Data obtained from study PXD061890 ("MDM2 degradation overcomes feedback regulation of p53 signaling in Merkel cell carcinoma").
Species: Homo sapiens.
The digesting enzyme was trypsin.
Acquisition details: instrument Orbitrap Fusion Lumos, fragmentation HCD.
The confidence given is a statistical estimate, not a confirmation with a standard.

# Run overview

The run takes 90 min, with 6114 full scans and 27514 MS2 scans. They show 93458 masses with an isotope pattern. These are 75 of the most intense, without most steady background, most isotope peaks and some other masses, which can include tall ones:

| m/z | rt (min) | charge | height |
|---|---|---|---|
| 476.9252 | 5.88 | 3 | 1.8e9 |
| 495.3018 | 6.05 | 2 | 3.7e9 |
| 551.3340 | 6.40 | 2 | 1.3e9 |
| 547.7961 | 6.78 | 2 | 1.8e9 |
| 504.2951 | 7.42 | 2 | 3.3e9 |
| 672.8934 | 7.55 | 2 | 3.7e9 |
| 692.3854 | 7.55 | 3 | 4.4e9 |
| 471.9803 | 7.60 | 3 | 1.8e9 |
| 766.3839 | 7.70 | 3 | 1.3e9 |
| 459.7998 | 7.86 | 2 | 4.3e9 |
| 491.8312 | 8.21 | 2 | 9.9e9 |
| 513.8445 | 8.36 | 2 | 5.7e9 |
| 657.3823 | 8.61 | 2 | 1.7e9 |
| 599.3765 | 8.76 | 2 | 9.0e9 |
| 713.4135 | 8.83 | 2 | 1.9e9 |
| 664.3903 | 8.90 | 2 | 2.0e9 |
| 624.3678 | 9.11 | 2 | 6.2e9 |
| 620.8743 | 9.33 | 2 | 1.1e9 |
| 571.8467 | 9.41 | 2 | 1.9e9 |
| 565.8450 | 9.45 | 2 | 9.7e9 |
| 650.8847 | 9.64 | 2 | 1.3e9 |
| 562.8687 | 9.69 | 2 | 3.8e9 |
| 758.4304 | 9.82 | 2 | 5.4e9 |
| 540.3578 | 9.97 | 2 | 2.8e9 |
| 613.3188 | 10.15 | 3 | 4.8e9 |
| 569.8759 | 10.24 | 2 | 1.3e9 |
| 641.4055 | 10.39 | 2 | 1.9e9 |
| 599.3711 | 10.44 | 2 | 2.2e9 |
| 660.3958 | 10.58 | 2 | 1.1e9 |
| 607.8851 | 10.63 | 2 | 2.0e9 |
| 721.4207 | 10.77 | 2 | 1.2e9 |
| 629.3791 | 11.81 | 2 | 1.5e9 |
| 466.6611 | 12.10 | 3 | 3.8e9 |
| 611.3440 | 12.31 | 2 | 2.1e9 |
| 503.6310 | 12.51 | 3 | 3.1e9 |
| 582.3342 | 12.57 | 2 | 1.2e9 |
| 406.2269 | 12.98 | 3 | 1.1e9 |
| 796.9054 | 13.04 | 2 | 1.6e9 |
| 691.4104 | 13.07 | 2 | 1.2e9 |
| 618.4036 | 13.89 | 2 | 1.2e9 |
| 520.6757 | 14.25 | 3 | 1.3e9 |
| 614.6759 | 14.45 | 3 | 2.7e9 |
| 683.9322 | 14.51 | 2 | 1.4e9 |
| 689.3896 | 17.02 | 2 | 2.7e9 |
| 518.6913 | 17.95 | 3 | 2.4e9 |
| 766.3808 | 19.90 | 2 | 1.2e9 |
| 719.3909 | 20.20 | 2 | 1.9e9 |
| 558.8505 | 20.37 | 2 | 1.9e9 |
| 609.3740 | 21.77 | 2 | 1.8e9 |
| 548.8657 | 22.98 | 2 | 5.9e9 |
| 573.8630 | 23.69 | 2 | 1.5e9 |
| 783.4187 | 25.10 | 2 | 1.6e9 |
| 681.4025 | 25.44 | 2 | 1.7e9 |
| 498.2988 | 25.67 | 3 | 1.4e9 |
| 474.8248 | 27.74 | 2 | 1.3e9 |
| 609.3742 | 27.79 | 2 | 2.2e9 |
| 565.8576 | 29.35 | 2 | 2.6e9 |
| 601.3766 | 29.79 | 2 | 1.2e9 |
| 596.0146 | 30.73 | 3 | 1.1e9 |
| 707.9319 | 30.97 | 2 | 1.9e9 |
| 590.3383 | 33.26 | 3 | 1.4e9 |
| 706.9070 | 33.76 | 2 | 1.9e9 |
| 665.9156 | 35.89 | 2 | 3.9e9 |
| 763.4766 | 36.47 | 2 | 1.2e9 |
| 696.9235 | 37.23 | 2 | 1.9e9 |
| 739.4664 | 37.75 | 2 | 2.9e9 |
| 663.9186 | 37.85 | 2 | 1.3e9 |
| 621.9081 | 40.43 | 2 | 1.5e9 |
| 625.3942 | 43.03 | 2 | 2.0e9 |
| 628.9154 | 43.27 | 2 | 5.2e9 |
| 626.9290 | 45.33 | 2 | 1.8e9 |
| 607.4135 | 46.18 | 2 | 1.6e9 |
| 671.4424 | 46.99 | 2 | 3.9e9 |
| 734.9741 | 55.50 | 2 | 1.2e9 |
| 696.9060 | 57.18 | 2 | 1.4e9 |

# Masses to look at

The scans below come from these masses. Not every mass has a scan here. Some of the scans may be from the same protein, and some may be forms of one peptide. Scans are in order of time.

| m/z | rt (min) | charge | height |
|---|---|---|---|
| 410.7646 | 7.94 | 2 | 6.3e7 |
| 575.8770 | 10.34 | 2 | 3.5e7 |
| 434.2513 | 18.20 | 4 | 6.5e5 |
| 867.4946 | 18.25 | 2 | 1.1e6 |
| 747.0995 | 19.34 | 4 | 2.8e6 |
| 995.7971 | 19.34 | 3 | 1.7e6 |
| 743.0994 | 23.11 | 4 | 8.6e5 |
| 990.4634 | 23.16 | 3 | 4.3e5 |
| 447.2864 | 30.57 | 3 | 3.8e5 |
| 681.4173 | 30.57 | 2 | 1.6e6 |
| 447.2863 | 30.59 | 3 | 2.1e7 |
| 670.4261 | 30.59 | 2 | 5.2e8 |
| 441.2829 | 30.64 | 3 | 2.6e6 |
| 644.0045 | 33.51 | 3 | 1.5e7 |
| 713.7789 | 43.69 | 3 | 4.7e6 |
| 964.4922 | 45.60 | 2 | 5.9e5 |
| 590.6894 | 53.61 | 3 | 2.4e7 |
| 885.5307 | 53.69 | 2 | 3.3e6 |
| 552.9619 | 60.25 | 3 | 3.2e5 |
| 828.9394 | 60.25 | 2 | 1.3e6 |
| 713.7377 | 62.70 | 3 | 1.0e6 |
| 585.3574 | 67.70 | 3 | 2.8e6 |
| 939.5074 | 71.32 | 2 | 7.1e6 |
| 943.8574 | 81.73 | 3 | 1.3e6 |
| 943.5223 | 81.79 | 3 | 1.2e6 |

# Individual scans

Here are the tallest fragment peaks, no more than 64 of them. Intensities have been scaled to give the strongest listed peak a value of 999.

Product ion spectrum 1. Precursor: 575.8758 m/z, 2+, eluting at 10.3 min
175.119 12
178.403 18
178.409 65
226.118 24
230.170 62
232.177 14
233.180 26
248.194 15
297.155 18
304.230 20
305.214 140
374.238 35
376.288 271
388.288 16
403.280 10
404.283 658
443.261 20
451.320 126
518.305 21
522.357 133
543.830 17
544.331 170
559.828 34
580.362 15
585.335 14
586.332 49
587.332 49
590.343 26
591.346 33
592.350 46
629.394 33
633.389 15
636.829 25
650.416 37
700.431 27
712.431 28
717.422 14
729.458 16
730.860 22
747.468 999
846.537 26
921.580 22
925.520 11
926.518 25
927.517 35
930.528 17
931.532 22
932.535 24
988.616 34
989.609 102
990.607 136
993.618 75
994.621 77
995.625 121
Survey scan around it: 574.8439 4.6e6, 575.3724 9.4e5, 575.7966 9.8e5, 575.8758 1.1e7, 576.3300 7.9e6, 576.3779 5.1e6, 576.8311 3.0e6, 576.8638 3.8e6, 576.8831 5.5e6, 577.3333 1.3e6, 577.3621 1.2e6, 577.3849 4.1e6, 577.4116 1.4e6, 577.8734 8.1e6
Explained peaks: no ion series assigned
ID: unassigned

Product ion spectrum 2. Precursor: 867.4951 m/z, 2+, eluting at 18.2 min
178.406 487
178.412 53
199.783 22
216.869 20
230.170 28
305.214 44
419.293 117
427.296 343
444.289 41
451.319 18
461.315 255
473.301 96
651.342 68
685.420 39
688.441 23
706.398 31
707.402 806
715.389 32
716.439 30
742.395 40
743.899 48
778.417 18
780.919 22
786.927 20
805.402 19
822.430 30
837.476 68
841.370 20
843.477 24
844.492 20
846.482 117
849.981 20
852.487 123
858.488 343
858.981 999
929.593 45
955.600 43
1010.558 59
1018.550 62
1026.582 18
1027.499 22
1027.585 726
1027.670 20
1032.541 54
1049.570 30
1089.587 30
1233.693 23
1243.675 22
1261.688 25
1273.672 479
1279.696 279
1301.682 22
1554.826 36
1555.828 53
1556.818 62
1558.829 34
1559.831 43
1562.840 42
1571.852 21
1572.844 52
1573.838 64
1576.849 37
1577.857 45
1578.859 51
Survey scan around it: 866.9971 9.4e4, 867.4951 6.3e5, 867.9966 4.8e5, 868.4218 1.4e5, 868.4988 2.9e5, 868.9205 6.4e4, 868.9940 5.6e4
Explained peaks: 451.319 y_1+ +K(+304.21), 685.420 y_3+ +FS, 822.430 y_4+ +D(+21.98), 1018.550 y_6+ +PV, 1089.587 y_7+ +A, 1273.672 y_9+ +PS, 461.315 b_1+ +(+304.21)-R, 716.439 b_4+ +PSA, 1049.570 b_7+ +PVD(+21.98), 805.402 y_4-NH3+, 1032.541 b_7-NH3+, 688.441 a_4+, 858.488 prec-H2O++, 858.981 prec-NH3++, 305.214 cleaved tag
ID: (+304.21)-RPSAPVDFSK(+304.21) plus a sodium ion in place of a proton (+21.982 Da), site not determined - 90%
Protein: LRP chaperone MESD (MESD, Q14696)

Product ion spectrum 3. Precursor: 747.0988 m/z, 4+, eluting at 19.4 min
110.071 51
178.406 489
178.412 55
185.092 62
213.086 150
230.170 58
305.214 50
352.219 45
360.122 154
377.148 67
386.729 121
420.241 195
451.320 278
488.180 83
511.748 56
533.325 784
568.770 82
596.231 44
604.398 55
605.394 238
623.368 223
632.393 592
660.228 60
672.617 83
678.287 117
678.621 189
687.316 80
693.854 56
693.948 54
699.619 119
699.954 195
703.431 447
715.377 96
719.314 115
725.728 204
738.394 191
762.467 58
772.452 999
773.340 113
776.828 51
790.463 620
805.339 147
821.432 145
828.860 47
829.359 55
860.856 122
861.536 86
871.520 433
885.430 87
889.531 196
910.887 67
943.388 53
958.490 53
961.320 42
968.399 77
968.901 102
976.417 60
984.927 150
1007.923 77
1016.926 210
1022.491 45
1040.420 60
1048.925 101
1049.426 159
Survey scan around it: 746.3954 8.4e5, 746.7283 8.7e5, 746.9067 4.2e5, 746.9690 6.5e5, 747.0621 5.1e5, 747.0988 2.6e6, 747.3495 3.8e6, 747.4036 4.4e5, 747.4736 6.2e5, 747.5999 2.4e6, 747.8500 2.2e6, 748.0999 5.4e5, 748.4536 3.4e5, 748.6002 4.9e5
Explained peaks: 451.320 y_1+ +K(+304.21), 623.368 y_3+ +GD, 738.394 y_4+ +D, 885.430 y_5+ +M(+15.99), 1022.491 y_6+ +H, 511.748 y_6++, 568.770 y_7++ +N, 719.314 y_10++ +GED, 776.828 y_11++ +D, 805.339 y_12++ +G, 1048.925 y_16++, 699.619 y_16+++, 420.241 b_1+ +(+304.21)-D, 533.325 b_2+ +L, 632.393 b_3+ +V, 703.431 b_4+ +A, 790.463 b_5+ +S, 889.531 b_6+ +V, 821.432 y_5-CH4SO+, 958.490 y_6-CH4SO+, 687.316 y_10-CH4SO++, 773.340 y_12-CH4SO++, 860.856 y_13-NH3++, 1016.926 y_16-CH4SO++, 1040.420 y_16-NH3++, 772.452 b_5-H2O+, 871.520 b_6-H2O+, 604.398 a_3+, 762.467 a_5+, 861.536 a_6+, 185.092 internal PD-CO, 213.086 internal PD, 360.122 internal PDM(+15.99), 488.180 internal PDM(+15.99)Q, 660.228 internal PDM(+15.99)QGD, 110.071 imm H, 305.214 cleaved tag, 699.954 y_16+++ M+1, 1049.426 y_16++ M+1
ID: (+304.21)-DLVASVPDM(+15.99)QGDGEDNHM(+15.99)DGDK(+304.21) - 99%
Protein: Dr1-associated corepressor (DRAP1, Q14919)

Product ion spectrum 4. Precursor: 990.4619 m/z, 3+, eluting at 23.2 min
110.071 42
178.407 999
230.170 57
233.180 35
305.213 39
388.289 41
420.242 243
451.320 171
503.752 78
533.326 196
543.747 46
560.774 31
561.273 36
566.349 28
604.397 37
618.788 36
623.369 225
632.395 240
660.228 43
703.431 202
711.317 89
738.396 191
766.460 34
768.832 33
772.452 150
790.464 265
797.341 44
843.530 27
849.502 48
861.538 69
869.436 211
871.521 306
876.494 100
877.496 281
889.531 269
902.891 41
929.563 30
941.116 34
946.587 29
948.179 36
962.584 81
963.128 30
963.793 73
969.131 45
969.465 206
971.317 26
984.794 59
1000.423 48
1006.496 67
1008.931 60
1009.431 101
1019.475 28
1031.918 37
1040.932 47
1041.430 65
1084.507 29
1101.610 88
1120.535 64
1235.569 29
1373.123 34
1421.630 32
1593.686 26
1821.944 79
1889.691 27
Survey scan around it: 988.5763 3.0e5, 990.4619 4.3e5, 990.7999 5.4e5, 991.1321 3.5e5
Relative to scan 3, this peptide measures about 16.00 Da lighter. Recurring here: that scan's b_2+, b_3+, b_4+, b_5+, b_6+, y_1+, y_3+ and y_4+. Shifted by that mass, divided by the ion's charge: that scan's y_5+ to 869.436, y_6+ to 1006.496, y_6++ to 503.752, y_7++ to 560.774, y_10++ to 711.317.
Explained peaks: 451.320 y_1+ +K(+304.21), 566.349 y_2+ +D, 623.369 y_3+ +G, 738.396 y_4+ +D, 869.436 y_5+ +M, 1006.496 y_6+ +H, 503.752 y_6++, 1120.535 y_7+ +N, 560.774 y_7++, 1235.569 y_8+ +D, 1421.630 y_10+ +GE, 711.317 y_10++, 768.832 y_11++ +D, 1593.686 y_12+ +G, 797.341 y_12++, 1040.932 y_16++, 420.242 b_1+ +(+304.21)-D, 533.326 b_2+ +L, 632.395 b_3+ +V, 703.431 b_4+ +A, 790.464 b_5+ +S, 889.531 b_6+ +V, 1101.610 b_8+ +PD, 1008.931 y_16-CH4SO++, 1031.918 y_16-H2O++, 772.452 b_5-H2O+, 871.521 b_6-H2O+, 604.397 a_3+, 861.538 a_6+, 969.131 prec-CH4SO+++, 984.794 prec-NH3+++, 660.228 internal PDM(+15.99)QGD, 110.071 imm H, 305.213 cleaved tag, 561.273 y_7++ M+1, 1009.431 y_16-CH4SO++ M+1, 1041.430 y_16++ M+1
ID: (+304.21)-DLVASVPDM(+15.99)QGDGEDNHMDGDK(+304.21) - 99%
Protein: Dr1-associated corepressor (DRAP1, Q14919)

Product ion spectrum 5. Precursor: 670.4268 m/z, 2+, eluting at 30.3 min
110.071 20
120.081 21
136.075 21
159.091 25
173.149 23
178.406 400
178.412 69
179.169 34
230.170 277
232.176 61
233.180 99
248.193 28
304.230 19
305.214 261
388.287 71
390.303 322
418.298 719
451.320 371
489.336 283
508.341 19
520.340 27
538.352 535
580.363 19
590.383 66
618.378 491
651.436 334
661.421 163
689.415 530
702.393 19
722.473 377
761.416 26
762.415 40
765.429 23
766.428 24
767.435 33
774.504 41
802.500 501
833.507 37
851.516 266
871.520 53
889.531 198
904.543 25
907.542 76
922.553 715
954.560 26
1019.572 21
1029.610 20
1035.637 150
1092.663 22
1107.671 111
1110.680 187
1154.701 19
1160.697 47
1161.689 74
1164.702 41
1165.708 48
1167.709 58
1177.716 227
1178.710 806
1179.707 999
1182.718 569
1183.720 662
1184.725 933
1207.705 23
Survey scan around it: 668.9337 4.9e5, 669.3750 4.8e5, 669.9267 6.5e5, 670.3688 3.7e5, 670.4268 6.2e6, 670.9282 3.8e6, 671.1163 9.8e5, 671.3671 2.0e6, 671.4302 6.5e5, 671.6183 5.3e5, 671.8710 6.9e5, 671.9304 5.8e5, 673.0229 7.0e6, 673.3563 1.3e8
Explained peaks: 451.320 y_1+ +K(+304.21), 538.352 y_2+ +S, 651.436 y_3+ +L, 722.473 y_4+ +A, 851.516 y_5+ +E, 922.553 y_6+ +A, 418.298 b_1+ +(+304.21)-I, 489.336 b_2+ +A, 618.378 b_3+ +E, 689.415 b_4+ +A, 802.500 b_5+ +L, 889.531 b_6+ +S, 520.340 y_2-H2O+, 833.507 y_5-H2O+, 904.543 y_6-H2O+, 871.520 b_6-H2O+, 390.303 a_1+, 590.383 a_3+, 774.504 a_5+, 661.421 prec-H2O++, 305.214 cleaved tag
ID: (+304.21)-IAEALSK(+304.21) - 99%
Protein: DNA replication licensing factor MCM5 (MCM5, P33992)

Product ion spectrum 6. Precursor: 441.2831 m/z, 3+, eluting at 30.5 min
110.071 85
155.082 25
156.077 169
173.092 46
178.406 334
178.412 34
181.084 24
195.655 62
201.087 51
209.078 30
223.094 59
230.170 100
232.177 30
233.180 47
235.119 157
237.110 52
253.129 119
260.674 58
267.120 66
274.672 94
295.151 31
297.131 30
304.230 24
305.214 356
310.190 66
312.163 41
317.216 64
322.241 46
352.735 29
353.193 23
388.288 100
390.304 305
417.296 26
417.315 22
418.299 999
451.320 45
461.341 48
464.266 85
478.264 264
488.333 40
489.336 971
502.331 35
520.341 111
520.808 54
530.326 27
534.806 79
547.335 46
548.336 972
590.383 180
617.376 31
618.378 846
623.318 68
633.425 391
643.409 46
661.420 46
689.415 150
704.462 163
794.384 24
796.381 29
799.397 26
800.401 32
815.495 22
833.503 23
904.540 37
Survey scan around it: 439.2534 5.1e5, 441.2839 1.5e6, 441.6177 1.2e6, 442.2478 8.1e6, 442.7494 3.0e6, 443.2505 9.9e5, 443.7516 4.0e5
Against scan 5, this peptide measures about 18.01 Da lighter. The peaks in common include scan 5's b_1+, b_2+, b_3+, b_4+ and y_1+. Shifted by that mass: that scan's y_2+ to 520.341, y_3+ to 633.425, y_4+ to 704.462, y_5+ to 833.503, y_6+ to 904.540.
Explained peaks: 451.320 y_1+ +K(+304.21), 520.341 y_2+ +S(-18.01), 260.674 y_2++, 633.425 y_3+ +L, 317.216 y_3++, 704.462 y_4+ +A, 352.735 y_4++, 833.503 y_5+ +E, 904.540 y_6+ +A, 418.299 b_1+ +(+304.21)-I, 489.336 b_2+ +A, 618.378 b_3+ +E, 689.415 b_4+ +A, 502.331 y_2-H2O+, 815.495 y_5-H2O+, 390.304 a_1+, 461.341 a_2+, 590.383 a_3+, 661.420 prec++, 173.092 internal AE-CO, 201.087 internal AE, 305.214 cleaved tag
ID: (+304.21)-IAEALS(-18.01)K(+304.21) - 90%
Protein: DNA replication licensing factor MCM5 (MCM5, P33992)

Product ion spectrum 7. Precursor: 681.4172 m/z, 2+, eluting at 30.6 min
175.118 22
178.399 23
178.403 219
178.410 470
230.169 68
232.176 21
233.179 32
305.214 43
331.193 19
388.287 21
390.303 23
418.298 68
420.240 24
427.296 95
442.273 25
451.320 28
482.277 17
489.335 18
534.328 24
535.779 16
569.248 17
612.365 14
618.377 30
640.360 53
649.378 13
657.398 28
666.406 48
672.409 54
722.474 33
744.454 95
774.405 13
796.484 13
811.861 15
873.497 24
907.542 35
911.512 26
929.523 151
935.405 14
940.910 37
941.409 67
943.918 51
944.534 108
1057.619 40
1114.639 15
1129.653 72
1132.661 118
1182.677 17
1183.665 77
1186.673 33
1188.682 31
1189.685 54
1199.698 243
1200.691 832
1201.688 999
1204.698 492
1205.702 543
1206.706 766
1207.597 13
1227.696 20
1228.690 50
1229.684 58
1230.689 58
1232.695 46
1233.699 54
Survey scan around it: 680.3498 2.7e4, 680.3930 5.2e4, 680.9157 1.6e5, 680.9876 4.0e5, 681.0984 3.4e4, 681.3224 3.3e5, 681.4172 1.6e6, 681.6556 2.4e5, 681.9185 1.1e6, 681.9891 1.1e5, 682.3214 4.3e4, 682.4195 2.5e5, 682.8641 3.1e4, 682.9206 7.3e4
Explained peaks: 451.320 y_1+ +K(+304.21), 722.474 y_4+ +ALS, 873.497 y_5+ +E(+21.98), 944.534 y_6+ +A, 418.298 b_1+ +(+304.21)-I, 489.335 b_2+ +A, 640.360 b_3+ +E(+21.98), 911.512 b_6+ +ALS, 390.303 a_1+, 612.365 a_3+, 672.409 prec-H2O++, 305.214 cleaved tag
ID: (+304.21)-IAEALSK(+304.21) + a sodium ion in place of a proton (+21.982 Da) (site open) - 35%
Protein: DNA replication licensing factor MCM5 (MCM5, P33992), if the peptide is right

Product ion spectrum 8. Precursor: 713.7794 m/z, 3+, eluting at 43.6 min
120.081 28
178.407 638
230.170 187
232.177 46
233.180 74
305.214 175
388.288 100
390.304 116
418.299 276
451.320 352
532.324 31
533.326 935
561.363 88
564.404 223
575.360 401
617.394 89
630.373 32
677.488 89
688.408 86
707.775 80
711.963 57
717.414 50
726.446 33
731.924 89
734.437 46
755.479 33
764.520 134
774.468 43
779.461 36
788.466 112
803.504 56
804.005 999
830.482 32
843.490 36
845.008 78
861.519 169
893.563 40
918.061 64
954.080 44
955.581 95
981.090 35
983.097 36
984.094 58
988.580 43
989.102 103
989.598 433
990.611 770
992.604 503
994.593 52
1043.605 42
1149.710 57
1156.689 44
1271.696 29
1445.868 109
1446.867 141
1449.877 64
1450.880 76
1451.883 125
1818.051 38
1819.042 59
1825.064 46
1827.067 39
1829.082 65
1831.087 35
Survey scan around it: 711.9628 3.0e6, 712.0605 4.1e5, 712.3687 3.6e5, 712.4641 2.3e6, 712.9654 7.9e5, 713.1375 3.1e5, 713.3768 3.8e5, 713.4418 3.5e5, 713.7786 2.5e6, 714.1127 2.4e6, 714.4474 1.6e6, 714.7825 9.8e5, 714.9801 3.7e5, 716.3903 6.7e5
Explained peaks: 451.320 y_1+ +K(+304.21), 564.404 y_2+ +L, 677.488 y_3+ +I, 764.520 y_4+ +S, 893.563 y_5+ +E, 990.611 y_6+ +P, 711.963 y_7++ +K(+304.21), 755.479 y_8++ +S, 804.005 y_9++ +P, 861.519 y_10++ +D, 418.299 b_1+ +(+304.21)-I, 533.326 b_2+ +D, 630.373 b_3+ +P, 717.414 b_4+ +S, 1149.710 b_5+ +K(+304.21), 575.360 b_5++, 688.408 b_7++ +PE, 731.924 b_8++ +S, 788.466 b_9++ +I, 845.008 b_10++ +L, 779.461 b_9-H2O++, 390.304 a_1+, 707.775 prec-H2O+++, 617.394 internal PSK(+304.21), 843.490 internal PSK(+304.21)PE, 305.214 cleaved tag
ID: (+304.21)-IDPSK(+304.21)PESILK(+304.21) - 99%
Protein: LRP chaperone MESD (MESD, Q14696)

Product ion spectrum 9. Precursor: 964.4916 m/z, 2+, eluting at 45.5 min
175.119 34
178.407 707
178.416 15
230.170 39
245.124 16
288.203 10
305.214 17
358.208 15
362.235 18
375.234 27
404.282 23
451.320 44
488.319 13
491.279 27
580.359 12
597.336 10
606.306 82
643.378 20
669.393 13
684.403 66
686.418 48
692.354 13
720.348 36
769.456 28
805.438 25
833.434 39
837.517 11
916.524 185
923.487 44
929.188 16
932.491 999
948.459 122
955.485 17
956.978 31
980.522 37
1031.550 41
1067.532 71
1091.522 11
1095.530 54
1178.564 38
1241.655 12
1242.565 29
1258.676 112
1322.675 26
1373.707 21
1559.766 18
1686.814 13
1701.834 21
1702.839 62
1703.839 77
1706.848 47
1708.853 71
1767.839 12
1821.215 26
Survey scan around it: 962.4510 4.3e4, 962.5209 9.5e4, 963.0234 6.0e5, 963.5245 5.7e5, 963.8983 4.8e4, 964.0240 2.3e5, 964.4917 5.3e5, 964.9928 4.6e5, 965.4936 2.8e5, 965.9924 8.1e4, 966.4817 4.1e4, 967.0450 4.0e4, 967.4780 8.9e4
Explained peaks: 175.119 y_1+ +R, 375.234 y_3+ +LS, 488.319 y_4+ +I, 686.418 y_6+ +PT, 980.522 y_8+ +FM(+15.99), 1322.675 y_11+ +NID, 362.235 b_1+ +(+304.21)-G, 491.279 b_2+ +E, 606.306 b_3+ +D, 720.348 b_4+ +N, 833.434 b_5+ +I, 948.459 b_6+ +D, 1095.530 b_7+ +F, 1242.565 b_8+ +M(+15.99), 245.124 y_2-NH3+, 358.208 y_3-NH3+, 669.393 y_6-NH3+, 769.456 y_7-CH4SO+, 916.524 y_8-CH4SO+, 1031.550 y_9-CH4SO+, 1258.676 y_11-CH4SO+, 1373.707 y_12-CH4SO+, 1178.564 b_8-CH4SO+, 692.354 a_4+, 805.438 a_5+, 1067.532 a_7+, 932.491 prec-CH4SO++, 955.485 prec-H2O++, 305.214 cleaved tag
ID: (+304.21)-GEDNIDFM(+15.99)PTILSR - 99%
Protein: DNA replication licensing factor MCM5 (MCM5, P33992)

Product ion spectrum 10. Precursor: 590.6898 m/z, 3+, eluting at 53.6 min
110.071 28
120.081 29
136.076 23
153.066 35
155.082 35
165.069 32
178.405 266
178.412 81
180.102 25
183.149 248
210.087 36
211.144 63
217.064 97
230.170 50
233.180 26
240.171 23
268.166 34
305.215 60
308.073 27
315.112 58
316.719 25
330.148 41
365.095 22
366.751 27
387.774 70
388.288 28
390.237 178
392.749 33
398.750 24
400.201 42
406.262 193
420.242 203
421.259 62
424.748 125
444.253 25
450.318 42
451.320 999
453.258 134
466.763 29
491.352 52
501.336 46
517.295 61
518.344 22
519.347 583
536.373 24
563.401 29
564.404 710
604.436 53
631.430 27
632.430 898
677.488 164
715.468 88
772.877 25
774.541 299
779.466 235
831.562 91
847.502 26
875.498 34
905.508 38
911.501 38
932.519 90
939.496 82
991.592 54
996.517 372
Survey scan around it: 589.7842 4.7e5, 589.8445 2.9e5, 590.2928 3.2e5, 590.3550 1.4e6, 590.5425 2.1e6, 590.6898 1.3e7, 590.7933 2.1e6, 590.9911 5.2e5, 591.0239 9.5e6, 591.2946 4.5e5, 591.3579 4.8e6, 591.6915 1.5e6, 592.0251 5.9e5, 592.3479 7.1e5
Explained peaks: 451.320 y_1+ +K(+304.21), 564.404 y_2+ +I, 677.488 y_3+ +L, 774.541 y_4+ +P, 387.774 y_4++, 831.562 y_5+ +G, 991.592 y_6+ +C(+57.02), 406.262 b_1+ +(+304.21)-T, 519.347 b_2+ +I, 632.430 b_3+ +L, 779.466 b_4+ +M(+15.99), 939.496 b_5+ +C(+57.02), 996.517 b_6+ +G, 501.336 b_2-H2O+, 715.468 b_4-CH4SO+, 875.498 b_5-CH4SO+, 932.519 b_6-CH4SO+, 491.352 a_2+, 604.436 a_3+, 911.501 a_5+, 155.082 internal GP, 183.149 internal PL-CO, 211.144 internal PL, 268.166 internal GPL, 308.073 internal M(+15.99)C(+57.02), 315.112 internal C(+57.02)GP, 365.095 internal M(+15.99)C(+57.02)G, 305.215 cleaved tag
ID: (+304.21)-TILM(+15.99)C(+57.02)GPLIK(+304.21) - 99%
Protein: Proline-, glutamic acid- and leucine-rich protein 1 (PELP1, Q8IZL8)

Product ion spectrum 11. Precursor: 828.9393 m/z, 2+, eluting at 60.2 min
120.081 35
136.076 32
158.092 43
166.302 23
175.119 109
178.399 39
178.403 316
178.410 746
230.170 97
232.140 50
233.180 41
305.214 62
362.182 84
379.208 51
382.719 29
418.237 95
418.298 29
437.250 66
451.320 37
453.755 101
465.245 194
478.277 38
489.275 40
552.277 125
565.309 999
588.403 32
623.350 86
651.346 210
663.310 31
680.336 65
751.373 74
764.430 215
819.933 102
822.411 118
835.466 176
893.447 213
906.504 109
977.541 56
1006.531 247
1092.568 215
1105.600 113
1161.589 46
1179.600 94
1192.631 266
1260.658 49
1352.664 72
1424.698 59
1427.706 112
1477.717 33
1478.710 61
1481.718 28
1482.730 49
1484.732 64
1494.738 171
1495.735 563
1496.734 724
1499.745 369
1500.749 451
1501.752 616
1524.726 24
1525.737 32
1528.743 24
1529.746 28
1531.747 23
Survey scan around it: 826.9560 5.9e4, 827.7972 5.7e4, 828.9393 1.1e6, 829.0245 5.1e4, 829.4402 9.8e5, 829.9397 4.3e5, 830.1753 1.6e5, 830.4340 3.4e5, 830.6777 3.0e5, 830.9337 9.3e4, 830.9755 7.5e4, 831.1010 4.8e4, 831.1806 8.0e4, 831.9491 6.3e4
Explained peaks: 175.119 y_1+ +R, 232.140 y_2+ +G, 379.208 y_3+ +F, 478.277 y_4+ +V, 565.309 y_5+ +S, 680.336 y_6+ +N(+0.98), 751.373 y_7+ +A, 822.411 y_8+ +A, 893.447 y_9+ +A, 1006.531 y_10+ +L, 1105.600 y_11+ +V, 1192.631 y_12+ +S, 465.245 b_1+ +(+304.21)-C(+57.02), 552.277 b_2+ +S, 651.346 b_3+ +V, 764.430 b_4+ +L, 835.466 b_5+ +A, 906.504 b_6+ +A, 977.541 b_7+ +A, 1092.568 b_8+ +N(+0.98), 1179.600 b_9+ +S, 158.092 y_1-NH3+, 362.182 y_3-NH3+, 663.310 y_6-NH3+, 1161.589 b_9-H2O+, 1260.658 b_10-H2O+, 437.250 a_1+, 623.350 a_3+, 819.933 prec-H2O++, 120.081 imm F, 305.214 cleaved tag
ID: (+304.21)-C(+57.02)SVLAAAN(+0.98)SVFGR - 99%
Protein: DNA replication licensing factor MCM5 (MCM5, P33992)

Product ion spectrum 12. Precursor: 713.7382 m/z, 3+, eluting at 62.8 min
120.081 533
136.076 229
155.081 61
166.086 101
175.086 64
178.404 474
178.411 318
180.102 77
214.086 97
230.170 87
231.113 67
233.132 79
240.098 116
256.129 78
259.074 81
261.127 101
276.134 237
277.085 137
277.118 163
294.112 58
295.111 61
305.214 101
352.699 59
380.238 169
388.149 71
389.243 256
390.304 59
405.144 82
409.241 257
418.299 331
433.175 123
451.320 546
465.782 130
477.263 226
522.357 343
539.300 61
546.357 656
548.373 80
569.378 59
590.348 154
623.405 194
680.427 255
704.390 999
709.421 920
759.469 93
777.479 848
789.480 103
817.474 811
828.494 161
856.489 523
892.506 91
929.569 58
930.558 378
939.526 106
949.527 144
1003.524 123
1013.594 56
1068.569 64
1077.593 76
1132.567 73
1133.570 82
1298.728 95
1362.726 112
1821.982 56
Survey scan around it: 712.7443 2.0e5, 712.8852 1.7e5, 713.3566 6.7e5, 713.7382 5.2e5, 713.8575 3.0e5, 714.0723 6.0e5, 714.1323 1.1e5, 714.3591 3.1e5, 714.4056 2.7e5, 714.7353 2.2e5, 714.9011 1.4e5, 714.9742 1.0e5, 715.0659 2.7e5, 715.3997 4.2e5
Explained peaks: 451.320 y_1+ +K(+304.21), 522.357 y_2+ +A, 623.405 y_3+ +T, 680.427 y_4+ +G, 777.479 y_5+ +P, 389.243 y_5++, 892.506 y_6+ +D, 949.527 y_7+ +G, 477.263 b_2+ +(+304.21)-GD, 590.348 b_3+ +I, 704.390 b_4+ +N, 817.474 b_5+ +L, 930.558 b_6+ +L, 1077.593 b_7+ +M(+15.99), 1362.726 b_10+ +LGD, 759.469 y_5-H2O+, 380.238 y_5-H2O++, 1013.594 b_7-CH4SO+, 1298.728 b_10-CH4SO+, 789.480 a_5+, 155.081 internal PG, 233.132 internal LM(+15.99)-CO, 256.129 internal PGT, 261.127 internal LM(+15.99), 433.175 internal M(+15.99)LGD, 305.214 cleaved tag
ID: (+304.21)-GDINLLM(+15.99)LGDPGTAK(+304.21) - 99%
Protein: DNA replication licensing factor MCM5 (MCM5, P33992)

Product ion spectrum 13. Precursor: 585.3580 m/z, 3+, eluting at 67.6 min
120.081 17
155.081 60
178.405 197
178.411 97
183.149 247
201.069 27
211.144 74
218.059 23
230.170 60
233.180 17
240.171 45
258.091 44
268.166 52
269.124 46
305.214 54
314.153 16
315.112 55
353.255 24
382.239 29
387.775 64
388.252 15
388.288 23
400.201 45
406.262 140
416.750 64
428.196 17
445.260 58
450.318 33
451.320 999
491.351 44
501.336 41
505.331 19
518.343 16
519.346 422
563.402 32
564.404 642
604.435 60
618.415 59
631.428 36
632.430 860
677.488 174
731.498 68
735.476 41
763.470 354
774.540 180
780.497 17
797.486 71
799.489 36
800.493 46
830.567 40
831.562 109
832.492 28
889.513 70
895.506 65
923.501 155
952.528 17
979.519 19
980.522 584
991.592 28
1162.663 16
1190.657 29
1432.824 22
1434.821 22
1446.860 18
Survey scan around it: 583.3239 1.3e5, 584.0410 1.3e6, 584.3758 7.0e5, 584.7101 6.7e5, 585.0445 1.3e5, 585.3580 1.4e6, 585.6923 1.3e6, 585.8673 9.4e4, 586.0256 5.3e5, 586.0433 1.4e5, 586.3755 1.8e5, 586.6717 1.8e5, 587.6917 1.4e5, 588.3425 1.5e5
Against scan 10, this peptide measures about 16.00 Da lighter. The peaks in common include scan 10's b_3+, y_1+, y_2+, y_3+, y_4+, y_4++, y_5+ and y_6+. Shifted by that mass: scan 10's b_4+ to 763.470, b_5+ to 923.501, b_6+ to 980.522.
Explained peaks: 451.320 y_1+ +K(+304.21), 564.404 y_2+ +I, 677.488 y_3+ +L, 774.540 y_4+ +P, 387.775 y_4++, 831.562 y_5+ +G, 991.592 y_6+ +C(+57.02), 406.262 b_1+ +(+304.21)-T, 519.346 b_2+ +I, 632.430 b_3+ +L, 763.470 b_4+ +M, 923.501 b_5+ +C(+57.02), 980.522 b_6+ +G, 1190.657 b_8+ +PL, 501.336 b_2-H2O+, 491.351 a_2+, 604.435 a_3+, 735.476 a_4+, 895.506 a_5+, 952.528 a_6+, 1162.663 a_8+, 155.081 internal GP, 183.149 internal PL-CO, 211.144 internal PL, 218.059 internal C(+57.02)G, 268.166 internal GPL, 315.112 internal C(+57.02)GP, 428.196 internal C(+57.02)GPL, 305.214 cleaved tag
ID: (+304.21)-TILMC(+57.02)GPLIK(+304.21) - 99%
Protein: Proline-, glutamic acid- and leucine-rich protein 1 (PELP1, Q8IZL8)

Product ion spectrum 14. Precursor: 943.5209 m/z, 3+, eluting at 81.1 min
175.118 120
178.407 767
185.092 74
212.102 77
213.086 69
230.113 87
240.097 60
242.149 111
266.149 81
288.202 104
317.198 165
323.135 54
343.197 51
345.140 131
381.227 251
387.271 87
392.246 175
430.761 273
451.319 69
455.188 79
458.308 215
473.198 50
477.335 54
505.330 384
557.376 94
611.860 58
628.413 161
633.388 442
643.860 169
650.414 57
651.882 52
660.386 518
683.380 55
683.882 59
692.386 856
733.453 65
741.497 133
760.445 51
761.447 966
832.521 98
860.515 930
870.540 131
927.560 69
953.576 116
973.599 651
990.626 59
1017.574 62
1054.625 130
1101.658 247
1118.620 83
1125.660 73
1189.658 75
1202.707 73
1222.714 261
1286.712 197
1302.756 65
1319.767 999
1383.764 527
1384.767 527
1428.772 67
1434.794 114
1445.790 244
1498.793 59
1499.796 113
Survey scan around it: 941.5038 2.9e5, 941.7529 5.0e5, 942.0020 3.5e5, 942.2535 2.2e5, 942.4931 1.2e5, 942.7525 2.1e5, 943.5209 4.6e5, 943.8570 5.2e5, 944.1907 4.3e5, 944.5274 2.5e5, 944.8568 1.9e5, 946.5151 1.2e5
Explained peaks: 175.118 y_1+ +R, 288.202 y_2+ +L, 387.271 y_3+ +V, 458.308 y_4+ +A, 557.376 y_5+ +V, 628.413 y_6+ +A, 741.497 y_7+ +L, 870.540 y_8+ +E, 1017.574 y_9+ +M(+15.99), 1118.620 y_10+ +T, 1189.658 y_11+ +A, 1286.712 y_12+ +P, 643.860 y_12++, 1383.764 y_13+ +P, 692.386 y_13++, 1498.793 y_14+ +D, 392.246 b_1+ +(+304.21)-S, 505.330 b_2+ +I, 633.388 b_3+ +Q, 761.447 b_4+ +Q, 860.515 b_5+ +V, 973.599 b_6+ +L, 1101.658 b_7+ +Q, 1202.707 b_8+ +T, 1445.790 b_10+ +QD, 953.576 y_9-CH4SO+, 1054.625 y_10-CH4SO+, 1125.660 y_11-CH4SO+, 1222.714 y_12-CH4SO+, 611.860 y_12-CH4SO++, 1319.767 y_13-CH4SO+, 660.386 y_13-CH4SO++, 683.380 y_13-H2O++, 1434.794 y_14-CH4SO+, 1428.772 b_10-NH3+, 477.335 a_2+, 733.453 a_4+, 832.521 a_5+, 185.092 internal DP-CO, 212.102 internal QT-H2O, 213.086 internal DP, 230.113 internal QT, 242.149 internal IQ, 266.149 internal PPA, 343.197 internal LQT, 345.140 internal TQD, 473.198 internal QTQD, 683.882 y_13-H2O++ M+1, 1384.767 y_13+ M+1
ID: (+304.21)-SIQQVLQTQDPPATM(+15.99)ELAVAVLR - 99%
Protein: Proline-, glutamic acid- and leucine-rich protein 1 (PELP1, Q8IZL8)

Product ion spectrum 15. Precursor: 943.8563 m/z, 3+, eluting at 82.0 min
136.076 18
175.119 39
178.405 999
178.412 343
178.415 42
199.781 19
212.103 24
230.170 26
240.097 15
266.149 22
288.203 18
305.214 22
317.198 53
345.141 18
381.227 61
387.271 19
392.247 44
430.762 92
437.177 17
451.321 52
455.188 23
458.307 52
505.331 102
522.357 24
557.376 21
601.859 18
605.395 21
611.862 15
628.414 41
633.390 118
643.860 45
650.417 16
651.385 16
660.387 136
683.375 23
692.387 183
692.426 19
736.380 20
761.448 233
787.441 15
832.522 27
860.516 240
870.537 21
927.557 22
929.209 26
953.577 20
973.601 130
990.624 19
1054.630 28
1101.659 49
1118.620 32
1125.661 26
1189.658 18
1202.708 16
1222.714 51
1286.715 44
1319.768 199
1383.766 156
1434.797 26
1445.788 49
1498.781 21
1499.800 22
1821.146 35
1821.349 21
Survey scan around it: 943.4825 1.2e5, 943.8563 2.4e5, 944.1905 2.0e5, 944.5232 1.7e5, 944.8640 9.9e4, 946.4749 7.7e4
Explained peaks: 175.119 y_1+ +R, 288.203 y_2+ +L, 387.271 y_3+ +V, 458.307 y_4+ +A, 557.376 y_5+ +V, 628.414 y_6+ +A, 870.537 y_8+ +EL, 1118.620 y_10+ +TM(+15.99), 1189.658 y_11+ +A, 1286.715 y_12+ +P, 643.860 y_12++, 1383.766 y_13+ +P, 692.387 y_13++, 1498.781 y_14+ +D, 392.247 b_1+ +(+304.21)-S, 505.331 b_2+ +I, 633.390 b_3+ +Q, 761.448 b_4+ +Q, 860.516 b_5+ +V, 973.601 b_6+ +L, 1101.659 b_7+ +Q, 1202.708 b_8+ +T, 1445.788 b_10+ +QD, 953.577 y_9-CH4SO+, 1054.630 y_10-CH4SO+, 1125.661 y_11-CH4SO+, 1222.714 y_12-CH4SO+, 611.862 y_12-CH4SO++, 1319.768 y_13-CH4SO+, 660.387 y_13-CH4SO++, 683.375 y_13-H2O++, 1434.797 y_14-CH4SO+, 605.395 a_3+, 832.522 a_5+, 266.149 internal PPA, 345.141 internal TQD, 305.214 cleaved tag
ID: (+304.21)-SIQQVLQTQDPPATM(+15.99)ELAVAVLR at M+1 - 99%
Protein: Proline-, glutamic acid- and leucine-rich protein 1 (PELP1, Q8IZL8)

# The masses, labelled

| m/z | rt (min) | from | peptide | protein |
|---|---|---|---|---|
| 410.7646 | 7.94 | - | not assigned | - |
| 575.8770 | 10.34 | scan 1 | not assigned | - |
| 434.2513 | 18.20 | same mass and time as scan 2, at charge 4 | (+304.21)-RPSAPVDFSK(+304.21) and a sodium ion in place of a proton (+21.982 Da), position not fixed by the fragments | MESD |
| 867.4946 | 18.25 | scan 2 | (+304.21)-RPSAPVDFSK(+304.21) plus a sodium ion in place of a proton (+21.982 Da), site not determined | MESD |
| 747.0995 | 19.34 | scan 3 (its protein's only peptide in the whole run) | (+304.21)-DLVASVPDM(+15.99)QGDGEDNHM(+15.99)DGDK(+304.21) | DRAP1 (rests on one peptide) |
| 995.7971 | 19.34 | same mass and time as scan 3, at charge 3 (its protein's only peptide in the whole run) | (+304.21)-DLVASVPDM(+15.99)QGDGEDNHM(+15.99)DGDK(+304.21) | DRAP1 (rests on one peptide) |
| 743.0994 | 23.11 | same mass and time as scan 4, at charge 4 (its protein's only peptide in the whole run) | (+304.21)-DLVASVPDM(+15.99)QGDGEDNHMDGDK(+304.21) | DRAP1 (rests on one peptide) |
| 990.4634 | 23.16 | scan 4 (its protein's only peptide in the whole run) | (+304.21)-DLVASVPDM(+15.99)QGDGEDNHMDGDK(+304.21) | DRAP1 (rests on one peptide) |
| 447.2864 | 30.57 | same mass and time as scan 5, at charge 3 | (+304.21)-IAEALSK(+304.21) | MCM5 |
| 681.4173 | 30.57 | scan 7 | (+304.21)-IAEALSK(+304.21) with a sodium ion in place of a proton (+21.982 Da) (unlocalised) (only a guess) | MCM5, if the peptide is right |
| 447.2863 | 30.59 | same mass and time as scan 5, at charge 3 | (+304.21)-IAEALSK(+304.21) | MCM5 |
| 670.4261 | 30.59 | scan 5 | (+304.21)-IAEALSK(+304.21) | MCM5 |
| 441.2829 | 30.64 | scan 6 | (+304.21)-IAEALS(-18.01)K(+304.21) | MCM5 |
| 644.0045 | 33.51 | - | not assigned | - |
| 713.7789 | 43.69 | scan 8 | (+304.21)-IDPSK(+304.21)PESILK(+304.21) | MESD |
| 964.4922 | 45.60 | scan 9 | (+304.21)-GEDNIDFM(+15.99)PTILSR | MCM5 |
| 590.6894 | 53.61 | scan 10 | (+304.21)-TILM(+15.99)C(+57.02)GPLIK(+304.21) | PELP1 |
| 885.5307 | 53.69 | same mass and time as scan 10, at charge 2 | (+304.21)-TILM(+15.99)C(+57.02)GPLIK(+304.21) | PELP1 |
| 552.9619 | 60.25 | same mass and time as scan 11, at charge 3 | (+304.21)-C(+57.02)SVLAAAN(+0.98)SVFGR | MCM5 |
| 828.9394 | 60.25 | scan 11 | (+304.21)-C(+57.02)SVLAAAN(+0.98)SVFGR | MCM5 |
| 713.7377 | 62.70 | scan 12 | (+304.21)-GDINLLM(+15.99)LGDPGTAK(+304.21) | MCM5 |
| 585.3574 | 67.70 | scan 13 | (+304.21)-TILMC(+57.02)GPLIK(+304.21) | PELP1 |
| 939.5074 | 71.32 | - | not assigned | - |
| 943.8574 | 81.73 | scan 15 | (+304.21)-SIQQVLQTQDPPATM(+15.99)ELAVAVLR at M+1 | PELP1 |
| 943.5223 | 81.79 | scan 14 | (+304.21)-SIQQVLQTQDPPATM(+15.99)ELAVAVLR | PELP1 |

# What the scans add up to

- Scans 2 and 8: 2 peptides of LRP chaperone MESD (MESD, Q14696). These scans cover residues 86-106 of its 234 residues.
- Scans 5, 6, 9, 11 and 12: 4 peptides of DNA replication licensing factor MCM5 (MCM5, P33992). These scans cover residues 373-387, 482-494, 500-513 and 619-625 of its 734 residues. Scan 7 may belong here too.
- Scans 10, 13, 14 and 15: 2 peptides of Proline-, glutamic acid- and leucine-rich protein 1 (PELP1, Q8IZL8). These scans cover residues 134-156 and 532-541 of its 1130 residues.